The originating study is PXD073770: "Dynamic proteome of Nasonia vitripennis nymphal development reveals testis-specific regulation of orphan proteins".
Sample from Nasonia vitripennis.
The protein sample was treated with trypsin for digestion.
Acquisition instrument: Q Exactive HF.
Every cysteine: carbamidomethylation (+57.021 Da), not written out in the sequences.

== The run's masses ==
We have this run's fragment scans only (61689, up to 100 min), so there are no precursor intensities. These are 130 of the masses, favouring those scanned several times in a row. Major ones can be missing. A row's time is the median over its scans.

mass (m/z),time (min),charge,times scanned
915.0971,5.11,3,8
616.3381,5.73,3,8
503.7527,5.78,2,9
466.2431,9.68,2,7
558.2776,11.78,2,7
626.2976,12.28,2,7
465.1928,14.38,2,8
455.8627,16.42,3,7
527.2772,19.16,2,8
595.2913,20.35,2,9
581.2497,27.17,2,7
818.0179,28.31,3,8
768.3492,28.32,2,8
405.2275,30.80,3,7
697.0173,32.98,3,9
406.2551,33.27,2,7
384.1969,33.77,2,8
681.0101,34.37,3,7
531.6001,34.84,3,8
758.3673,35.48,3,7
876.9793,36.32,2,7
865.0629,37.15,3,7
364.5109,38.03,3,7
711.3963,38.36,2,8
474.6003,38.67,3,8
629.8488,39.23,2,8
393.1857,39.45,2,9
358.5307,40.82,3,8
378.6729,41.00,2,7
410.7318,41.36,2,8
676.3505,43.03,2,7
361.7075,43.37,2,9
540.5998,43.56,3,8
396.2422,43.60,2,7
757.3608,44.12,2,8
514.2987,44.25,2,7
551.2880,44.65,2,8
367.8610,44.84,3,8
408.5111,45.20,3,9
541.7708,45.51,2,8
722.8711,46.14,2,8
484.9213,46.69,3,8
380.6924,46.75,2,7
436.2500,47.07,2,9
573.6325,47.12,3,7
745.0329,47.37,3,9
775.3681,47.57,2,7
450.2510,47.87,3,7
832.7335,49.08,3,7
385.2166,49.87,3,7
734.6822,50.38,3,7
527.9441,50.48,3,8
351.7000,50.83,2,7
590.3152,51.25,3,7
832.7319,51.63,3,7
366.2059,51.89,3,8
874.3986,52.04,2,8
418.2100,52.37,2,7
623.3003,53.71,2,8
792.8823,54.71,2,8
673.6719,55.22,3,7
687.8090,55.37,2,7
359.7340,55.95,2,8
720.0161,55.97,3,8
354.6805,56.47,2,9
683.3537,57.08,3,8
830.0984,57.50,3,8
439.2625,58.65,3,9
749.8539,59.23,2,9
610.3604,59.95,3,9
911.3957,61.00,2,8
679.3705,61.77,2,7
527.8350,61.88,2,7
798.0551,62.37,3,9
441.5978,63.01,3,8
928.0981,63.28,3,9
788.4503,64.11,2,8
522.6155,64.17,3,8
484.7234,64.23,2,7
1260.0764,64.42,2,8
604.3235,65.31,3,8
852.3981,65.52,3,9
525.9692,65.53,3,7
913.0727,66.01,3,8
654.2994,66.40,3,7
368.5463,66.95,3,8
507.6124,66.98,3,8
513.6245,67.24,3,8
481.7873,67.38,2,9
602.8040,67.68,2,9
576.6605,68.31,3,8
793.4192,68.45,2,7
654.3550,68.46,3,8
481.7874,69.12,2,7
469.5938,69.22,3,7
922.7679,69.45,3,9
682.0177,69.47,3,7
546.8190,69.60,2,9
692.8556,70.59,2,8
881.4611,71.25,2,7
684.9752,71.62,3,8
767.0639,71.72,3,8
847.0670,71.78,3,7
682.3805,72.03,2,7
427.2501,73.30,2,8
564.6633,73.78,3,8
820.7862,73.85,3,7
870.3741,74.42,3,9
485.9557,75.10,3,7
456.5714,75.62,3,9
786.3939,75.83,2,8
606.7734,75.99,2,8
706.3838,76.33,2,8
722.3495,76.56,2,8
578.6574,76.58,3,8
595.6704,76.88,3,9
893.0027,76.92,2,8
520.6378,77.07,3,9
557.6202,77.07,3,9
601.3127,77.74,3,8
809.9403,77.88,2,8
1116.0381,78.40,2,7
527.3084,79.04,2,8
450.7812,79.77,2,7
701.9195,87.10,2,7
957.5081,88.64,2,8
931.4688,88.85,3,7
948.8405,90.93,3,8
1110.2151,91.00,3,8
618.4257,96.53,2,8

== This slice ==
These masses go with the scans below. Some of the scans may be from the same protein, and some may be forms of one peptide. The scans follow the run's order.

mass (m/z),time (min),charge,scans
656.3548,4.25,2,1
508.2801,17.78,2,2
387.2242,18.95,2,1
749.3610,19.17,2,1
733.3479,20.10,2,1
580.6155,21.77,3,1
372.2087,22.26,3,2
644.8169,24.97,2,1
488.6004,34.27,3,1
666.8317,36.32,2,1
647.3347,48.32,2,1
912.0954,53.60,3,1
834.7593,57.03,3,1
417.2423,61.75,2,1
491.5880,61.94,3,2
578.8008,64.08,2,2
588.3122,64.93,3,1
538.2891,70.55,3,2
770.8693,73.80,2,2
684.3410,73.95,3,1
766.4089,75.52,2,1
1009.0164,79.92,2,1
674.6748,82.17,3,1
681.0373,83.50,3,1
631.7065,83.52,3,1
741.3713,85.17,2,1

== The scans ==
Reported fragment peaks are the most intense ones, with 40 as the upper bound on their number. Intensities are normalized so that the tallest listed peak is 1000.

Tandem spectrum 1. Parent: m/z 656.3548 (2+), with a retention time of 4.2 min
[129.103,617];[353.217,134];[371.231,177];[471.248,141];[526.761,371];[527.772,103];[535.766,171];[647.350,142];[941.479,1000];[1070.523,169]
Candidate peptides:
* KIEPTKESHSR (0.60)
Peaks accounted for: y8 at 941.48 | y8(2+) at 471.25 | y9 at 1070.52 | y9(2+) at 535.77 | b3 at 371.23 | y9-H2O(2+) at 526.76 | b3-H2O at 353.22 | prec-H2O(2+) at 647.35

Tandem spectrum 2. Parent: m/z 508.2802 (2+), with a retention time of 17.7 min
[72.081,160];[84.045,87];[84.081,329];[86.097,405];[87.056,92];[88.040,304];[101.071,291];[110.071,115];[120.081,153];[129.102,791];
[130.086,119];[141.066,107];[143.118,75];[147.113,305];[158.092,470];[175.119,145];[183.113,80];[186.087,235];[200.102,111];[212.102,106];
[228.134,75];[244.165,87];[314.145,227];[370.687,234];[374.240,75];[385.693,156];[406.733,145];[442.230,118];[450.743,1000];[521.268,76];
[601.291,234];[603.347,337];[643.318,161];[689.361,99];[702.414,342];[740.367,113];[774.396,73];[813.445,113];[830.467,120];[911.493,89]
Candidate peptides:
* NAQVTQNLK (0.99)
Peaks accounted for: y1 at 147.11 | y3 at 374.24 | y5 at 603.35 | y6 at 702.41 | y7 at 830.47 | b2 at 186.09 | b3 at 314.15 | y1-H2O at 129.10 | y1-NH3 at 130.09 | y7-NH3 at 813.45 | y7-H2O(2+) at 406.73 | a1 at 87.06 | a2 at 158.09 | imm V at 72.08 | imm Q-NH3 at 84.05 | imm K-NH3 at 84.08 | imm L/I at 86.10 | imm Q at 101.07

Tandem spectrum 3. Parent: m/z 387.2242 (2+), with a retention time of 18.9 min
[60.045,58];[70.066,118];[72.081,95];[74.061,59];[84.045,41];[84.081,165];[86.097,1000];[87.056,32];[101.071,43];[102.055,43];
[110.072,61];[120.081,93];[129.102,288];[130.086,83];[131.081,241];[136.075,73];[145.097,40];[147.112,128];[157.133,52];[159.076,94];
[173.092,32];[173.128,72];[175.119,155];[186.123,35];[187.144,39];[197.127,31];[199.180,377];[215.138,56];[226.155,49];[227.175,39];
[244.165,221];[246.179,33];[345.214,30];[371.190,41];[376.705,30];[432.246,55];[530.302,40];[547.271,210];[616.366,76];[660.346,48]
Candidate peptides:
* LIDSTPK (0.95)
Peaks accounted for: y1 at 147.11 | y2 at 244.17 | y3 at 345.21 | y4 at 432.25 | y5 at 547.27 | y6 at 660.35 | b2 at 227.18 | y1-H2O at 129.10 | y1-NH3 at 130.09 | y2-H2O at 226.16 | a2 at 199.18 | imm S at 60.05 | imm P at 70.07 | imm T at 74.06 | imm K-NH3 at 84.08 | imm L/I at 86.10

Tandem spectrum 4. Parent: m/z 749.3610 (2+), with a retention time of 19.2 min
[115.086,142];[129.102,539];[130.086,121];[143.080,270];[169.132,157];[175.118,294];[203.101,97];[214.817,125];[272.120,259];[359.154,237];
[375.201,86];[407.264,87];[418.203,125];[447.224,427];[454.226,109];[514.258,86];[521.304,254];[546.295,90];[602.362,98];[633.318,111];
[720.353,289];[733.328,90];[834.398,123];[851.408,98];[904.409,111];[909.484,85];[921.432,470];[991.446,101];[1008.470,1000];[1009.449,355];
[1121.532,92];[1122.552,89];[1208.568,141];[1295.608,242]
Candidate peptides:
* TTSSLSSNSSVGTNR (0.99)
Peaks accounted for: y1 at 175.12 | y4 at 447.22 | y5 at 546.30 | y6 at 633.32 | y7 at 720.35 | y8 at 834.40 | y9 at 921.43 | y10 at 1008.47 | y11 at 1121.53 | y12 at 1208.57 | y13 at 1295.61 | b2 at 203.10 | y9-NH3 at 904.41 | y10-NH3 at 991.45 | b3-H2O at 272.12 | b4-H2O at 359.15

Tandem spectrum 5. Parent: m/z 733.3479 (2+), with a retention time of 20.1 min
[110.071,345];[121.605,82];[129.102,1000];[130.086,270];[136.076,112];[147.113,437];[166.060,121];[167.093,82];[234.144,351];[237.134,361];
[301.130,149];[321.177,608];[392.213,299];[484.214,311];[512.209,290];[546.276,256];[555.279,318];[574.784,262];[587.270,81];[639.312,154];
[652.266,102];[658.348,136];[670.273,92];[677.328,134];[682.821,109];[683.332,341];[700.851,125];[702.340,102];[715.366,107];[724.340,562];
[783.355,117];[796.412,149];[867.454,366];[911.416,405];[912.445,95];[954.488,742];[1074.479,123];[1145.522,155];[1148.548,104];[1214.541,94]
Candidate peptides:
* TSEGHSALQYASSK (0.99)
Peaks accounted for: y1 at 147.11 | y2 at 234.14 | y3 at 321.18 | y4 at 392.21 | y5 at 555.28 | y6 at 683.33 | y7 at 796.41 | y8 at 867.45 | y9 at 954.49 | y10(2+) at 546.28 | y11 at 1148.55 | y11(2+) at 574.78 | y12(2+) at 639.31 | y13(2+) at 682.82 | b5 at 512.21 | b7 at 670.27 | b8 at 783.36 | b9 at 911.42 | b10 at 1074.48 | b11 at 1145.52 | y1-H2O at 129.10 | y1-NH3 at 130.09 | b7-H2O at 652.27 | b12-H2O at 1214.54 | a5 at 484.21 | prec-H2O(2+) at 724.34 | imm H at 110.07 | imm Y at 136.08

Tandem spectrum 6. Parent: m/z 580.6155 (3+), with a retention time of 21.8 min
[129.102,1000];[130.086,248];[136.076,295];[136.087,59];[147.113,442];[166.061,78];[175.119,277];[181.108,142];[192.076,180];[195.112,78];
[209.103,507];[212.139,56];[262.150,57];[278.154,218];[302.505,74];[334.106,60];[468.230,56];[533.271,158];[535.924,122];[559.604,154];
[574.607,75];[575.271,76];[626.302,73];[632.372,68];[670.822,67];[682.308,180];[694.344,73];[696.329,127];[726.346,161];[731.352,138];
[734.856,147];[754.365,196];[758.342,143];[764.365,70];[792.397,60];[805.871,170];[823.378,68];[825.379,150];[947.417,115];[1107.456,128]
Candidate peptides:
* KGLAYVCHQTSSEMK selected as M+1 (0.90)
Peaks accounted for: y1 at 147.11 | y2 at 278.15 | y6 at 682.31 | y8 at 947.42 | y9 at 1107.46 | y14(2+) at 805.87 | b6 at 632.37 | b7 at 792.40 | b13(2+) at 731.35 | y1-H2O at 129.10 | y1-NH3 at 130.09 | prec-NH3(3+) at 574.61 | imm Y at 136.08

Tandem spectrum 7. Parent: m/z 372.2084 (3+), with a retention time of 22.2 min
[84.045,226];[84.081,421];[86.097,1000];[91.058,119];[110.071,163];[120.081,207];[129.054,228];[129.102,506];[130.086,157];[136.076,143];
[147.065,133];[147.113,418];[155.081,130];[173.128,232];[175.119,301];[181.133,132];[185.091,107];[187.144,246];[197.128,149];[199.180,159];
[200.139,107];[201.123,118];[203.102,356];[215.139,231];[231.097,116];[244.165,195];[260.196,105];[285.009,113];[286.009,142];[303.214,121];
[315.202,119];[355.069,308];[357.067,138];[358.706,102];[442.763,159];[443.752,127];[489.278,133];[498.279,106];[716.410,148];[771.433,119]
Candidate peptides:
* TELDNVKAPK (0.99)
Peaks accounted for: y1 at 147.11 | y2 at 244.17 | y3 at 315.20 | y7 at 771.43 | y8(2+) at 442.76 | b2 at 231.10 | y1-H2O at 129.10 | y1-NH3 at 130.09 | y9-H2O(2+) at 498.28 | a2 at 203.10 | imm E-H2O at 84.05 | imm K-NH3 at 84.08 | imm L/I at 86.10

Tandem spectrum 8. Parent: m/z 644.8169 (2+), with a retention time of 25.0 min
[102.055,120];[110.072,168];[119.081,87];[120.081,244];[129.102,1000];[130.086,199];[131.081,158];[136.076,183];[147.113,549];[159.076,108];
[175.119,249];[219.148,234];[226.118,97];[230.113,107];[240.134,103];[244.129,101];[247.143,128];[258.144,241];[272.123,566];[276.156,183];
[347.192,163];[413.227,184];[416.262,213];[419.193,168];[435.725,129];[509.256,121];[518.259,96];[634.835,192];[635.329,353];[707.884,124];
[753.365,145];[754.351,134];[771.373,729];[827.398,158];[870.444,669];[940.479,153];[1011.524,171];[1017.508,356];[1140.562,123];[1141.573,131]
Candidate peptides:
* GDVFVQTEHTR (0.99)
Peaks accounted for: y1 at 175.12 | y3 at 413.23 | y6 at 771.37 | y7 at 870.44 | y7(2+) at 435.73 | y8 at 1017.51 | y8(2+) at 509.26 | b3 at 272.12 | b4 at 419.19 | b5 at 518.26 | y6-H2O at 753.37 | y6-NH3 at 754.35 | a3 at 244.13 | internal-VF-CO at 219.15 | internal-QT at 230.11 | internal-VF at 247.14 | imm E at 102.06 | imm H at 110.07 | imm F at 120.08
Probable second peptide in the scan: QNERDALLAEK [z=2] - y1 at 147.11 | y2 at 276.16 | y3 at 347.19 | b7 at 827.40 | b8 at 940.48 | b9 at 1011.52 | b10 at 1140.56

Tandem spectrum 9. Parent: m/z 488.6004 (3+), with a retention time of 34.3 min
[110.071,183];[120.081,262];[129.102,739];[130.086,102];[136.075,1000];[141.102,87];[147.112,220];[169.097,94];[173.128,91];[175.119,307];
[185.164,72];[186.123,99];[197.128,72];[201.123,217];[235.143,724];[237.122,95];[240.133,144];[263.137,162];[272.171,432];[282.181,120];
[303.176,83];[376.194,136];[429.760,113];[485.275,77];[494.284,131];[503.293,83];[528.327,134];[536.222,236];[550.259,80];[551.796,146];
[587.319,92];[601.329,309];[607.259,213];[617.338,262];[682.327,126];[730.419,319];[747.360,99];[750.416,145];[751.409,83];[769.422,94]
Candidate peptides:
* YVVDEKLNTVQR (0.99)
Peaks accounted for: y1 at 175.12 | y2 at 303.18 | y4 at 503.29 | y5 at 617.34 | y6 at 730.42 | y7(2+) at 429.76 | y8(2+) at 494.28 | y9(2+) at 551.80 | y10(2+) at 601.33 | b2 at 263.14 | a2 at 235.14 | internal-TV-CO at 173.13 | internal-TV at 201.12 | internal-EKLN at 485.28 | imm Y at 136.08

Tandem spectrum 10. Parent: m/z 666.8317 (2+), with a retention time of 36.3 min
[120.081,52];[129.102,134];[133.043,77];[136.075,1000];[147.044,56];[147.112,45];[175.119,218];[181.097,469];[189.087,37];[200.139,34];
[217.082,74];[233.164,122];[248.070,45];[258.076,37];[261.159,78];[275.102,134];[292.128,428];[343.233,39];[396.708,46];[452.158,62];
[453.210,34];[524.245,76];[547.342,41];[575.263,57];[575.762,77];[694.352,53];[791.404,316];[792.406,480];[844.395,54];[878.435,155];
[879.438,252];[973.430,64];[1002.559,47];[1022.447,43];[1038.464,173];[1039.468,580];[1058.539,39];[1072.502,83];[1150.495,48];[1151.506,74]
Candidate peptides:
* FIVEDQGNASPR (0.90)
Peaks accounted for: y1 at 175.12 | y8 at 844.40 | y9 at 973.43 | y10 at 1072.50 | b2 at 261.16 | a2 at 233.16 | imm F at 120.08

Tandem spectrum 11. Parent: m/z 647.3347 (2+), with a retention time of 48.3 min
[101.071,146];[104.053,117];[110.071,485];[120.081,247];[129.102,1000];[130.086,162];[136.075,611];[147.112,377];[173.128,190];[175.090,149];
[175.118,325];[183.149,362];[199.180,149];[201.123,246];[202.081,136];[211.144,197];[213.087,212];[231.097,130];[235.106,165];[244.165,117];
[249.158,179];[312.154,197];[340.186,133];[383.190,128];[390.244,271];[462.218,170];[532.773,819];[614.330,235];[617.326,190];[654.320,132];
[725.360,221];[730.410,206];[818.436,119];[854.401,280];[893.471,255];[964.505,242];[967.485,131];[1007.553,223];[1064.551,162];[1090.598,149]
Candidate peptides:
* ETVAYIDQNLK (0.90)
Peaks accounted for: y1 at 147.11 | y5 at 617.33 | y6 at 730.41 | y7 at 893.47 | y8 at 964.51 | b2 at 231.10 | y1-H2O at 129.10 | y1-NH3 at 130.09 | b2-H2O at 213.09 | b3-H2O at 312.15 | b4-H2O at 383.19 | imm Q at 101.07 | imm Y at 136.08

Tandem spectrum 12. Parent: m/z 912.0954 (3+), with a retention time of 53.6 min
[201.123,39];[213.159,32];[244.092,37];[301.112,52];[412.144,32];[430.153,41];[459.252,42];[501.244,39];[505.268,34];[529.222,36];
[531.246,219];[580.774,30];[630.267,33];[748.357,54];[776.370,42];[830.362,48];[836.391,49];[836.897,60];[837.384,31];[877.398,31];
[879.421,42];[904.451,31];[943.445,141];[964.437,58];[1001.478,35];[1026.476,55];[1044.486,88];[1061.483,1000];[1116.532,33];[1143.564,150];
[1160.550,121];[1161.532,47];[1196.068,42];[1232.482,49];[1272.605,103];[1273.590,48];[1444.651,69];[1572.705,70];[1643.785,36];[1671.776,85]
Candidate peptides:
* DDSRLNEITVEGDQVPSENESSGVR selected as M+2 (0.99)
Peaks accounted for: y5 at 505.27 | y7 at 748.36 | y8 at 877.40 | y9 at 964.44 | y10 at 1061.48 | y10(2+) at 531.25 | y11 at 1160.55 | y11(2+) at 580.77 | b7 at 830.36 | b8 at 943.45 | b9 at 1044.49 | b10 at 1143.56 | b11 at 1272.61 | b13 at 1444.65 | b14 at 1572.71 | b15 at 1671.78 | b15(2+) at 836.39 | b9-H2O at 1026.48 | a15 at 1643.79 | internal-TV at 201.12 | internal-NE at 244.09 | internal-GDQ at 301.11 | internal-EGDQ at 430.15 | b15(2+)+i at 836.90

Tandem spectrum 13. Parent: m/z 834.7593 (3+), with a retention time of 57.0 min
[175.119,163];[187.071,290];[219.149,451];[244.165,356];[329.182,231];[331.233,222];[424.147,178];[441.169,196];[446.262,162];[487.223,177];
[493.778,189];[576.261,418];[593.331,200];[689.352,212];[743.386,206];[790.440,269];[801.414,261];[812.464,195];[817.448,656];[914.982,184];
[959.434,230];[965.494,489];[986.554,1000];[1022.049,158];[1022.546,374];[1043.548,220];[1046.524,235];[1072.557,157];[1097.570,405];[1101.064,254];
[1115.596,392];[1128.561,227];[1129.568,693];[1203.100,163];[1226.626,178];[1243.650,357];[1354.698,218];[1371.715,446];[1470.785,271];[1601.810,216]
Candidate peptides:
* DANGTITNIMVQQEPVSETTKPK selected as M+1 (0.98)
Peaks accounted for: y2 at 244.17 | y7 at 790.44 | y9 at 986.55 | y9(2+) at 493.78 | y10 at 1115.60 | y11 at 1243.65 | y12 at 1371.72 | y13 at 1470.79 | y14 at 1601.81 | y14(2+) at 801.41 | y16(2+) at 914.98 | y17(2+) at 965.49 | y18(2+) at 1022.05 | y19(2+) at 1072.56 | y20(2+) at 1101.06 | b2 at 187.07 | b21(2+) at 1129.57 | y10-H2O at 1097.57 | y11-NH3 at 1226.63 | y12-NH3 at 1354.70 | b5-H2O at 441.17 | internal-ITN at 329.18 | y18(2+)+i at 1022.55

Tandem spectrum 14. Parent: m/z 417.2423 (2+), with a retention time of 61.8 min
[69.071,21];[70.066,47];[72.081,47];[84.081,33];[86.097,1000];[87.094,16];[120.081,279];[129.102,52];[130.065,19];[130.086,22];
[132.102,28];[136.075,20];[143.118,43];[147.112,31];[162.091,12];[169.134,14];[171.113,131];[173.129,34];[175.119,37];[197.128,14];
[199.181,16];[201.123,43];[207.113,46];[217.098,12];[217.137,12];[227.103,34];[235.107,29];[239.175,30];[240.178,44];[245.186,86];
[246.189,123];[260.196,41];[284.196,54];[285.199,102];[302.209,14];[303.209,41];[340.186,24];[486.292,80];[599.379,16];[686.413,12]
Candidate peptides:
* FSLPEIK (0.99)
Peaks accounted for: y1 at 147.11 | y2 at 260.20 | y4 at 486.29 | y5 at 599.38 | y6 at 686.41 | b2 at 235.11 | y1-H2O at 129.10 | y1-NH3 at 130.09 | b2-H2O at 217.10 | a2 at 207.11 | internal-SL-CO at 173.13 | internal-SL at 201.12 | internal-PE at 227.10 | internal-LPE at 340.19 | imm P at 70.07 | imm K-NH3 at 84.08 | imm L/I at 86.10 | imm F at 120.08

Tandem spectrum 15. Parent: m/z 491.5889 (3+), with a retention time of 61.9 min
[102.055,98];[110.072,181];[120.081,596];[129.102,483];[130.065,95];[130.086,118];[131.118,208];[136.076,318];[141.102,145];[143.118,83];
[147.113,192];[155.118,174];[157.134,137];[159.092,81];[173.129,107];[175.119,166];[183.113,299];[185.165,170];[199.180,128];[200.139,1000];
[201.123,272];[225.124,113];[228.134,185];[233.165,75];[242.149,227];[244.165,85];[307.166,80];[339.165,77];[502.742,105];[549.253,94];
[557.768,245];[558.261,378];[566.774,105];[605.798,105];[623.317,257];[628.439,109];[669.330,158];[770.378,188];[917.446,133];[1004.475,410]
Candidate peptides:
* NILQSFTHRDEL (0.99)
Peaks accounted for: y5 at 669.33 | y6 at 770.38 | y7 at 917.45 | y8 at 1004.48 | y8(2+) at 502.74 | y9(2+) at 566.77 | y10(2+) at 623.32 | b2 at 228.13 | y9-H2O(2+) at 557.77 | y9-NH3(2+) at 558.26 | a2 at 200.14 | internal-LQ at 242.15 | imm E at 102.06 | imm H at 110.07 | imm F at 120.08

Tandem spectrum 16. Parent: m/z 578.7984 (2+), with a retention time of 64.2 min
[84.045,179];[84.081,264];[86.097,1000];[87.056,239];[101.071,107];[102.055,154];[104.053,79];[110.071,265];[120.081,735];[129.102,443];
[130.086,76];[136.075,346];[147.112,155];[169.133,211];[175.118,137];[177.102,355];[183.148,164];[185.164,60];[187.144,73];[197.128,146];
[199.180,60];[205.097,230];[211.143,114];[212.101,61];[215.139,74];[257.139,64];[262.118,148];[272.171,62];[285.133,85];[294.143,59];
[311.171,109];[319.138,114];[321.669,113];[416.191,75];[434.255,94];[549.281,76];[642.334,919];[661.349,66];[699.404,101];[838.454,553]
Candidate peptides:
* GFNPVPSPWR (0.99)
Peaks accounted for: y1 at 175.12 | y5 at 642.33 | y5(2+) at 321.67 | y7 at 838.45 | b2 at 205.10 | b3 at 319.14 | b4 at 416.19 | a2 at 177.10 | internal-NPV at 311.17 | imm N at 87.06 | imm F at 120.08

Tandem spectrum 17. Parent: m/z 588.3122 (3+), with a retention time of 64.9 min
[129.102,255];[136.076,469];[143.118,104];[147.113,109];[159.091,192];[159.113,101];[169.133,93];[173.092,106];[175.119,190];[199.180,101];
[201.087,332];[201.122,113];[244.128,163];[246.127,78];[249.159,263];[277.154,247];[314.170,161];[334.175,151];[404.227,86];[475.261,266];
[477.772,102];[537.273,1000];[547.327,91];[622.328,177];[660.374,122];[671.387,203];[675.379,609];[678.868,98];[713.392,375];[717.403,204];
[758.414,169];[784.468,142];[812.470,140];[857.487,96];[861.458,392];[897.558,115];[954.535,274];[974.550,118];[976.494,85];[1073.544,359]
Candidate peptides:
* SGVYLGLPGCVEKLDR (0.90)
Peaks accounted for: y1 at 175.12 | y5 at 660.37 | y8 at 976.49 | y9 at 1073.54 | y9(2+) at 537.27 | y11(2+) at 622.33 | y12(2+) at 678.87 | b3 at 244.13 | internal-YLG at 334.18 | imm Y at 136.08

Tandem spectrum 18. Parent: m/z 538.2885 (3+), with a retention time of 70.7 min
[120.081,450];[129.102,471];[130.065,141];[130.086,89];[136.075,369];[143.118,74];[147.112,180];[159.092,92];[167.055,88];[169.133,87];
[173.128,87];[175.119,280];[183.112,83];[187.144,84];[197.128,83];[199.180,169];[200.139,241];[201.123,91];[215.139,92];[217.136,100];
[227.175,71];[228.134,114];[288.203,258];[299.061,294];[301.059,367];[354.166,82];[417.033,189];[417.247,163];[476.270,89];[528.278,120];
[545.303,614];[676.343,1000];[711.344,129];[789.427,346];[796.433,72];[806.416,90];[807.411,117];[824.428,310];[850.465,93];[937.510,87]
Candidate peptides:
* YKFNTGLIMQELR (0.98)
Peaks accounted for: y1 at 175.12 | y2 at 288.20 | y3 at 417.25 | y4 at 545.30 | y5 at 676.34 | y6 at 789.43 | b6 at 711.34 | b7 at 824.43 | b8 at 937.51 | y4-NH3 at 528.28 | b7-H2O at 806.42 | a7 at 796.43 | internal-LI-CO at 199.18 | internal-LI at 227.18 | imm F at 120.08 | imm Y at 136.08

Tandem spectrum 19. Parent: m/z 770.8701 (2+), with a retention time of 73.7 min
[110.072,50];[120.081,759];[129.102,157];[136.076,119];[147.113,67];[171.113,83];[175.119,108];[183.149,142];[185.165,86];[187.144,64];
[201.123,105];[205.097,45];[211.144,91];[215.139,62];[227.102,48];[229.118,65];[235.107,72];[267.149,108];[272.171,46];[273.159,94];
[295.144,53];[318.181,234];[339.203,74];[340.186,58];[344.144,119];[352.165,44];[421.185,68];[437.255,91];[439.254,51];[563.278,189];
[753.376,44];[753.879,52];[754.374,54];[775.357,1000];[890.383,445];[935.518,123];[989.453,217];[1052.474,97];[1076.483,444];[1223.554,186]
Candidate peptides:
* IGFFSVDPDSTAER (0.99)
Peaks accounted for: y1 at 175.12 | y5 at 563.28 | y7 at 775.36 | y8 at 890.38 | y9 at 989.45 | y10 at 1076.48 | y11 at 1223.55 | b2 at 171.11 | b3 at 318.18 | internal-GF at 205.10 | internal-FS at 235.11 | internal-FF-CO at 267.15 | internal-FF at 295.14 | internal-GFF at 352.17 | imm F at 120.08

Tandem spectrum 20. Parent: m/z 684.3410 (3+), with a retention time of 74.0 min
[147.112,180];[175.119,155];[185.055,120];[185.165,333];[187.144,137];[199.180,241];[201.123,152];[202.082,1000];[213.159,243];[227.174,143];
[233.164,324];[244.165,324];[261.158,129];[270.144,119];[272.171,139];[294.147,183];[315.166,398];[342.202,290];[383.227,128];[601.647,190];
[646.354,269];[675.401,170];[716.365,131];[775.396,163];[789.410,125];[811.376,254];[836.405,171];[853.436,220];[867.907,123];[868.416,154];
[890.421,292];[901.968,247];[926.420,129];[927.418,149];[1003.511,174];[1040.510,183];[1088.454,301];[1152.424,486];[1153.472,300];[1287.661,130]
Candidate peptides:
* IFEDMKNGLLDEGEATLR (0.90)
Peaks accounted for: y1 at 175.12 | y6 at 646.35 | y7 at 775.40 | y8 at 890.42 | y9 at 1003.51 | y12 at 1287.66 | b2 at 261.16 | y6-NH3(2+) at 315.17 | a2 at 233.16 | internal-LLD at 342.20

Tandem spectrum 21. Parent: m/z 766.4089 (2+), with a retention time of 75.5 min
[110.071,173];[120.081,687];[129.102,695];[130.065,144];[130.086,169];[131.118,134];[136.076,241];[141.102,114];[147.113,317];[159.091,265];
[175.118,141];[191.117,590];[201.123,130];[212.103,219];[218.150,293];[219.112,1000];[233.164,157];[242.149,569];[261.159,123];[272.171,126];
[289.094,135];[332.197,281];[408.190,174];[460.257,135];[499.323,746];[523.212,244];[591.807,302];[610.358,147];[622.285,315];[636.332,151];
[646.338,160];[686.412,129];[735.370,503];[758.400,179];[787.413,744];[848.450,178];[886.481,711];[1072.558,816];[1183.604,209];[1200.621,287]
Candidate peptides:
* AFIQWVCQPAIAK (0.99)
Peaks accounted for: y1 at 147.11 | y2 at 218.15 | y5 at 499.32 | y7 at 787.41 | y8 at 886.48 | y9 at 1072.56 | y10 at 1200.62 | b2 at 219.11 | b3 at 332.20 | b4 at 460.26 | b5 at 646.34 | y1-H2O at 129.10 | y1-NH3 at 130.09 | y2-NH3 at 201.12 | y6-NH3 at 610.36 | a2 at 191.12 | internal-FI-CO at 233.16 | internal-IQ at 242.15 | internal-FI at 261.16 | internal-CQ at 289.09 | imm F at 120.08 | imm W at 159.09

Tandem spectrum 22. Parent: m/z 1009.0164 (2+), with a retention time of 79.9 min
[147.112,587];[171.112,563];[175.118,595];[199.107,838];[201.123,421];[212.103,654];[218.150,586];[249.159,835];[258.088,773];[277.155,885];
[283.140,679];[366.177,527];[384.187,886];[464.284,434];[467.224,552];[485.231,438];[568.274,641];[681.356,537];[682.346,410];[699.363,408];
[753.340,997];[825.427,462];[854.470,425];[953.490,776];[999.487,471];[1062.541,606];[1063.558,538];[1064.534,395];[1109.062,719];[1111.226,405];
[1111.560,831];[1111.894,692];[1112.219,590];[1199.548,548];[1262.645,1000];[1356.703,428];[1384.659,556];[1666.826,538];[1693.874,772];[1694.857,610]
Candidate peptides:
* GFIEQHLQPVIPMFCAK selected as M+2 (0.60)
Peaks accounted for: y1 at 147.11 | y2 at 218.15 | y6 at 753.34 | y9 at 1062.54 | b7 at 825.43 | b8 at 953.49 | y2-NH3 at 201.12 | prec-NH3(2+) at 999.49

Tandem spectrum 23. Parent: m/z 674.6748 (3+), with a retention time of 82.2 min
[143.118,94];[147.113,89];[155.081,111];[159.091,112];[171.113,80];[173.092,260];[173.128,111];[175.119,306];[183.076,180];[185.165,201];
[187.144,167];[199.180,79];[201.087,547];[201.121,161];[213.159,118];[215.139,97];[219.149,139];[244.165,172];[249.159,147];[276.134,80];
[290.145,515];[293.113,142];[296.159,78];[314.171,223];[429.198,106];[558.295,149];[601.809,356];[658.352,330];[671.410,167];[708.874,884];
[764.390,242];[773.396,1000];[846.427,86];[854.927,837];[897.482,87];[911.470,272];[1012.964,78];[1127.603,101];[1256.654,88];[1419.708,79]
Candidate peptides:
* EALYETLSGILAAERDDR (0.99)
Peaks accounted for: y1 at 175.12 | y2 at 290.15 | y10(2+) at 558.30 | y11(2+) at 601.81 | y12(2+) at 658.35 | y13(2+) at 708.87 | y14(2+) at 773.40 | y15(2+) at 854.93 | y16(2+) at 911.47 | b2 at 201.09 | b3 at 314.17 | y14-H2O(2+) at 764.39 | b2-H2O at 183.08 | b3-H2O at 296.16 | a2 at 173.09 | internal-GI-CO at 143.12 | internal-GI at 171.11 | internal-LS-CO at 173.13 | internal-TL-CO at 187.14 | internal-LS at 201.12 | internal-TL at 215.14 | internal-YE at 293.11

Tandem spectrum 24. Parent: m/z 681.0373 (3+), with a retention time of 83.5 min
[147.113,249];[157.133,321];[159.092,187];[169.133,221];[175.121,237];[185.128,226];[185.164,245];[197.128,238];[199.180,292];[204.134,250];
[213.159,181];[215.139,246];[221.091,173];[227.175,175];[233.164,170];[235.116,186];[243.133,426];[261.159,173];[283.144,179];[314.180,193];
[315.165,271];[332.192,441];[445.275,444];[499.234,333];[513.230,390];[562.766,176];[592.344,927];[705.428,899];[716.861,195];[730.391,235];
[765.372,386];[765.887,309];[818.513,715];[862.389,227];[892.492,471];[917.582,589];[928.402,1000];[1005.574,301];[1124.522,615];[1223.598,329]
Candidate peptides:
* YGVSKDDYPVVLLFIQGK (0.99)
Peaks accounted for: y1 at 147.11 | y2 at 204.13 | y3 at 332.19 | y4 at 445.28 | y5 at 592.34 | y6 at 705.43 | y7 at 818.51 | y8 at 917.58 | b2 at 221.09 | b8 at 928.40 | b9(2+) at 513.23 | b10 at 1124.52 | b10(2+) at 562.77 | b11 at 1223.60 | y3-H2O at 314.18 | y3-NH3 at 315.17 | internal-PV-CO at 169.13 | internal-VL-CO at 185.16 | internal-PV at 197.13 | internal-LL-CO at 199.18 | internal-VL at 213.16 | internal-LL at 227.18 | internal-LF-CO at 233.16 | internal-LF at 261.16

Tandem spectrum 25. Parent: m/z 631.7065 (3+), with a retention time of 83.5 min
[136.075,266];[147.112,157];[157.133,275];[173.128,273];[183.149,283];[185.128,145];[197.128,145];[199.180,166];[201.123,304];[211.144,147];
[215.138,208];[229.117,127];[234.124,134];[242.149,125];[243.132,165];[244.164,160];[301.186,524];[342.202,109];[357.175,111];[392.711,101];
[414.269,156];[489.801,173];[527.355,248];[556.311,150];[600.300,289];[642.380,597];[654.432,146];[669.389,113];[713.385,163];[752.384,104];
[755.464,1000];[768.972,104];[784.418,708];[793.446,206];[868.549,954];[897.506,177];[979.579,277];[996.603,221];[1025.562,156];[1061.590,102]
Candidate peptides:
* AIKNEIDIQLLDLLGPK (0.99)
Peaks accounted for: y1 at 147.11 | y2 at 244.16 | y3 at 301.19 | y4 at 414.27 | y5 at 527.36 | y6 at 642.38 | y7 at 755.46 | y8 at 868.55 | y9 at 996.60 | b2 at 185.13 | b5 at 556.31 | b6 at 669.39 | b7 at 784.42 | b7(2+) at 392.71 | b8 at 897.51 | b9 at 1025.56 | y9-NH3 at 979.58 | y9-H2O(2+) at 489.80 | a2 at 157.13 | internal-ID-CO at 201.12 | internal-EI-CO at 215.14 | internal-ID at 229.12 | internal-IQ at 242.15 | internal-EI at 243.13 | internal-IDI at 342.20 | internal-NEI at 357.18

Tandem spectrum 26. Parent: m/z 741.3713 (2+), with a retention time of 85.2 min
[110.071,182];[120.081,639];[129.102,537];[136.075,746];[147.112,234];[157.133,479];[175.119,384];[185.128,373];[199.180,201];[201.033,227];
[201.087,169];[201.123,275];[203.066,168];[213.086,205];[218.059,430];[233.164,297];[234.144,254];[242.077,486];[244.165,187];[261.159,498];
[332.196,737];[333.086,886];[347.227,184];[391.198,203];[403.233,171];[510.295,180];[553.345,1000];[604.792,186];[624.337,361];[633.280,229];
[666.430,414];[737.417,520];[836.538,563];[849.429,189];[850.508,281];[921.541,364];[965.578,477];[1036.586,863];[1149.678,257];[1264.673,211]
Candidate peptides:
* GCDLDAIINYLSK (0.99)
Peaks accounted for: y1 at 147.11 | y2 at 234.14 | y3 at 347.23 | y4 at 510.30 | y5 at 624.34 | y6 at 737.42 | y7 at 850.51 | y8 at 921.54 | y11 at 1264.67 | b2 at 218.06 | b3 at 333.09 | y1-H2O at 129.10 | internal-INY at 391.20 | imm Y at 136.08
Probable second peptide in the scan: IFALAEGILPPIAR [z=2] - y1 at 175.12 | b2 at 261.16 | b3 at 332.20 | y5 at 553.35 | y6 at 666.43 | y8 at 836.54 | y9 at 965.58

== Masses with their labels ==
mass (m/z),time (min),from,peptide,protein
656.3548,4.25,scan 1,KIEPTKESHSR (uncertain),"NIPSNAP domain-containing protein (A0A7M7G1Y8), if the peptide is right"
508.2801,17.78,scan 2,NAQVTQNLK,glutamine--tRNA ligase (A0A7M7G9U5)
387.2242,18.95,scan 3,LIDSTPK,Protein transport protein Sec24C (A0A7M7QCQ5)
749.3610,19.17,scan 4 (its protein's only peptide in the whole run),TTSSLSSNSSVGTNR,C2HC/C3H-type domain-containing protein (A0A7M7QEM1) (rests on one peptide)
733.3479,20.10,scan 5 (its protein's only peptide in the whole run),TSEGHSALQYASSK,26S proteasome non-ATPase regulatory subunit 10 (A0A7M7GCR7) (rests on one peptide)
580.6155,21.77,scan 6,KGLAYVCHQTSSEMK selected as M+1,glutamine--tRNA ligase (A0A7M7G9U5)
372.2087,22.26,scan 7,TELDNVKAPK,glutamine--tRNA ligase (A0A7M7G9U5)
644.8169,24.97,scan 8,GDVFVQTEHTR,Endoplasmic reticulum resident protein 29 (A0A7M7IQS2)
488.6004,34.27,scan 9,YVVDEKLNTVQR,glutamine--tRNA ligase (A0A7M7G9U5)
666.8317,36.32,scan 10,FIVEDQGNASPR,Protein transport protein Sec24C (A0A7M7QCQ5)
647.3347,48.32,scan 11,ETVAYIDQNLK,glutamine--tRNA ligase (A0A7M7G9U5)
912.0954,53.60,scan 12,DDSRLNEITVEGDQVPSENESSGVR selected as M+2,Importin N-terminal domain-containing protein (A0A7M7Q0L3)
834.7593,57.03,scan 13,DANGTITNIMVQQEPVSETTKPK selected as M+1,glutamine--tRNA ligase (A0A7M7G9U5)
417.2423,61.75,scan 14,FSLPEIK,Importin N-terminal domain-containing protein (A0A7M7Q0L3)
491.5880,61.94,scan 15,NILQSFTHRDEL,Endoplasmic reticulum resident protein 29 (A0A7M7IQS2)
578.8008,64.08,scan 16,GFNPVPSPWR,glutamine--tRNA ligase (A0A7M7G9U5)
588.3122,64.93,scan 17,SGVYLGLPGCVEKLDR,Endoplasmic reticulum resident protein 29 (A0A7M7IQS2)
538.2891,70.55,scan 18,YKFNTGLIMQELR,glutamine--tRNA ligase (A0A7M7G9U5)
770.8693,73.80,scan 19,IGFFSVDPDSTAER,glutamine--tRNA ligase (A0A7M7G9U5)
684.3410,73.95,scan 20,IFEDMKNGLLDEGEATLR,glutamine--tRNA ligase (A0A7M7G9U5)
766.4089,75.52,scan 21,AFIQWVCQPAIAK,glutamine--tRNA ligase (A0A7M7G9U5)
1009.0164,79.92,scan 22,GFIEQHLQPVIPMFCAK selected as M+2 (uncertain),"Importin N-terminal domain-containing protein (A0A7M7Q0L3), if the peptide is right"
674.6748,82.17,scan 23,EALYETLSGILAAERDDR,Importin N-terminal domain-containing protein (A0A7M7Q0L3)
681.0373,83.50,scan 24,YGVSKDDYPVVLLFIQGK,Endoplasmic reticulum resident protein 29 (A0A7M7IQS2)
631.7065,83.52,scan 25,AIKNEIDIQLLDLLGPK,glutamine--tRNA ligase (A0A7M7G9U5)
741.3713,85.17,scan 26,GCDLDAIINYLSK,Protein transport protein Sec24C (A0A7M7QCQ5)

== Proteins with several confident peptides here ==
- Scans 2, 6, 7, 9, 11, 13, 16, 18, 19, 20, 21 and 25: 12 peptides of glutamine--tRNA ligase (100123765, A0A7M7G9U5). These scans cover residues 24-32, 73-84, 140-152, 162-188, 350-374, 384-401, 651-686, 720-730 and 744-757 of its 772 residues.
- Scans 3, 10 and 26: 3 peptides of Protein transport protein Sec24C (100122031, A0A7M7QCQ5). These scans cover residues 488-499, 968-980 and 986-992 of its 1221 residues.
- Scans 8, 15, 17 and 24: 4 peptides of Endoplasmic reticulum resident protein 29 (A0A7M7IQS2). These scans cover residues 101-118, 145-160, 209-219 and 241-252 of its 252 residues.
- Scans 12, 14 and 23: 3 peptides of Importin N-terminal domain-containing protein (A0A7M7Q0L3). These scans cover residues 12-29, 85-91 and 874-898 of its 1029 residues. Scan 22 may belong here too.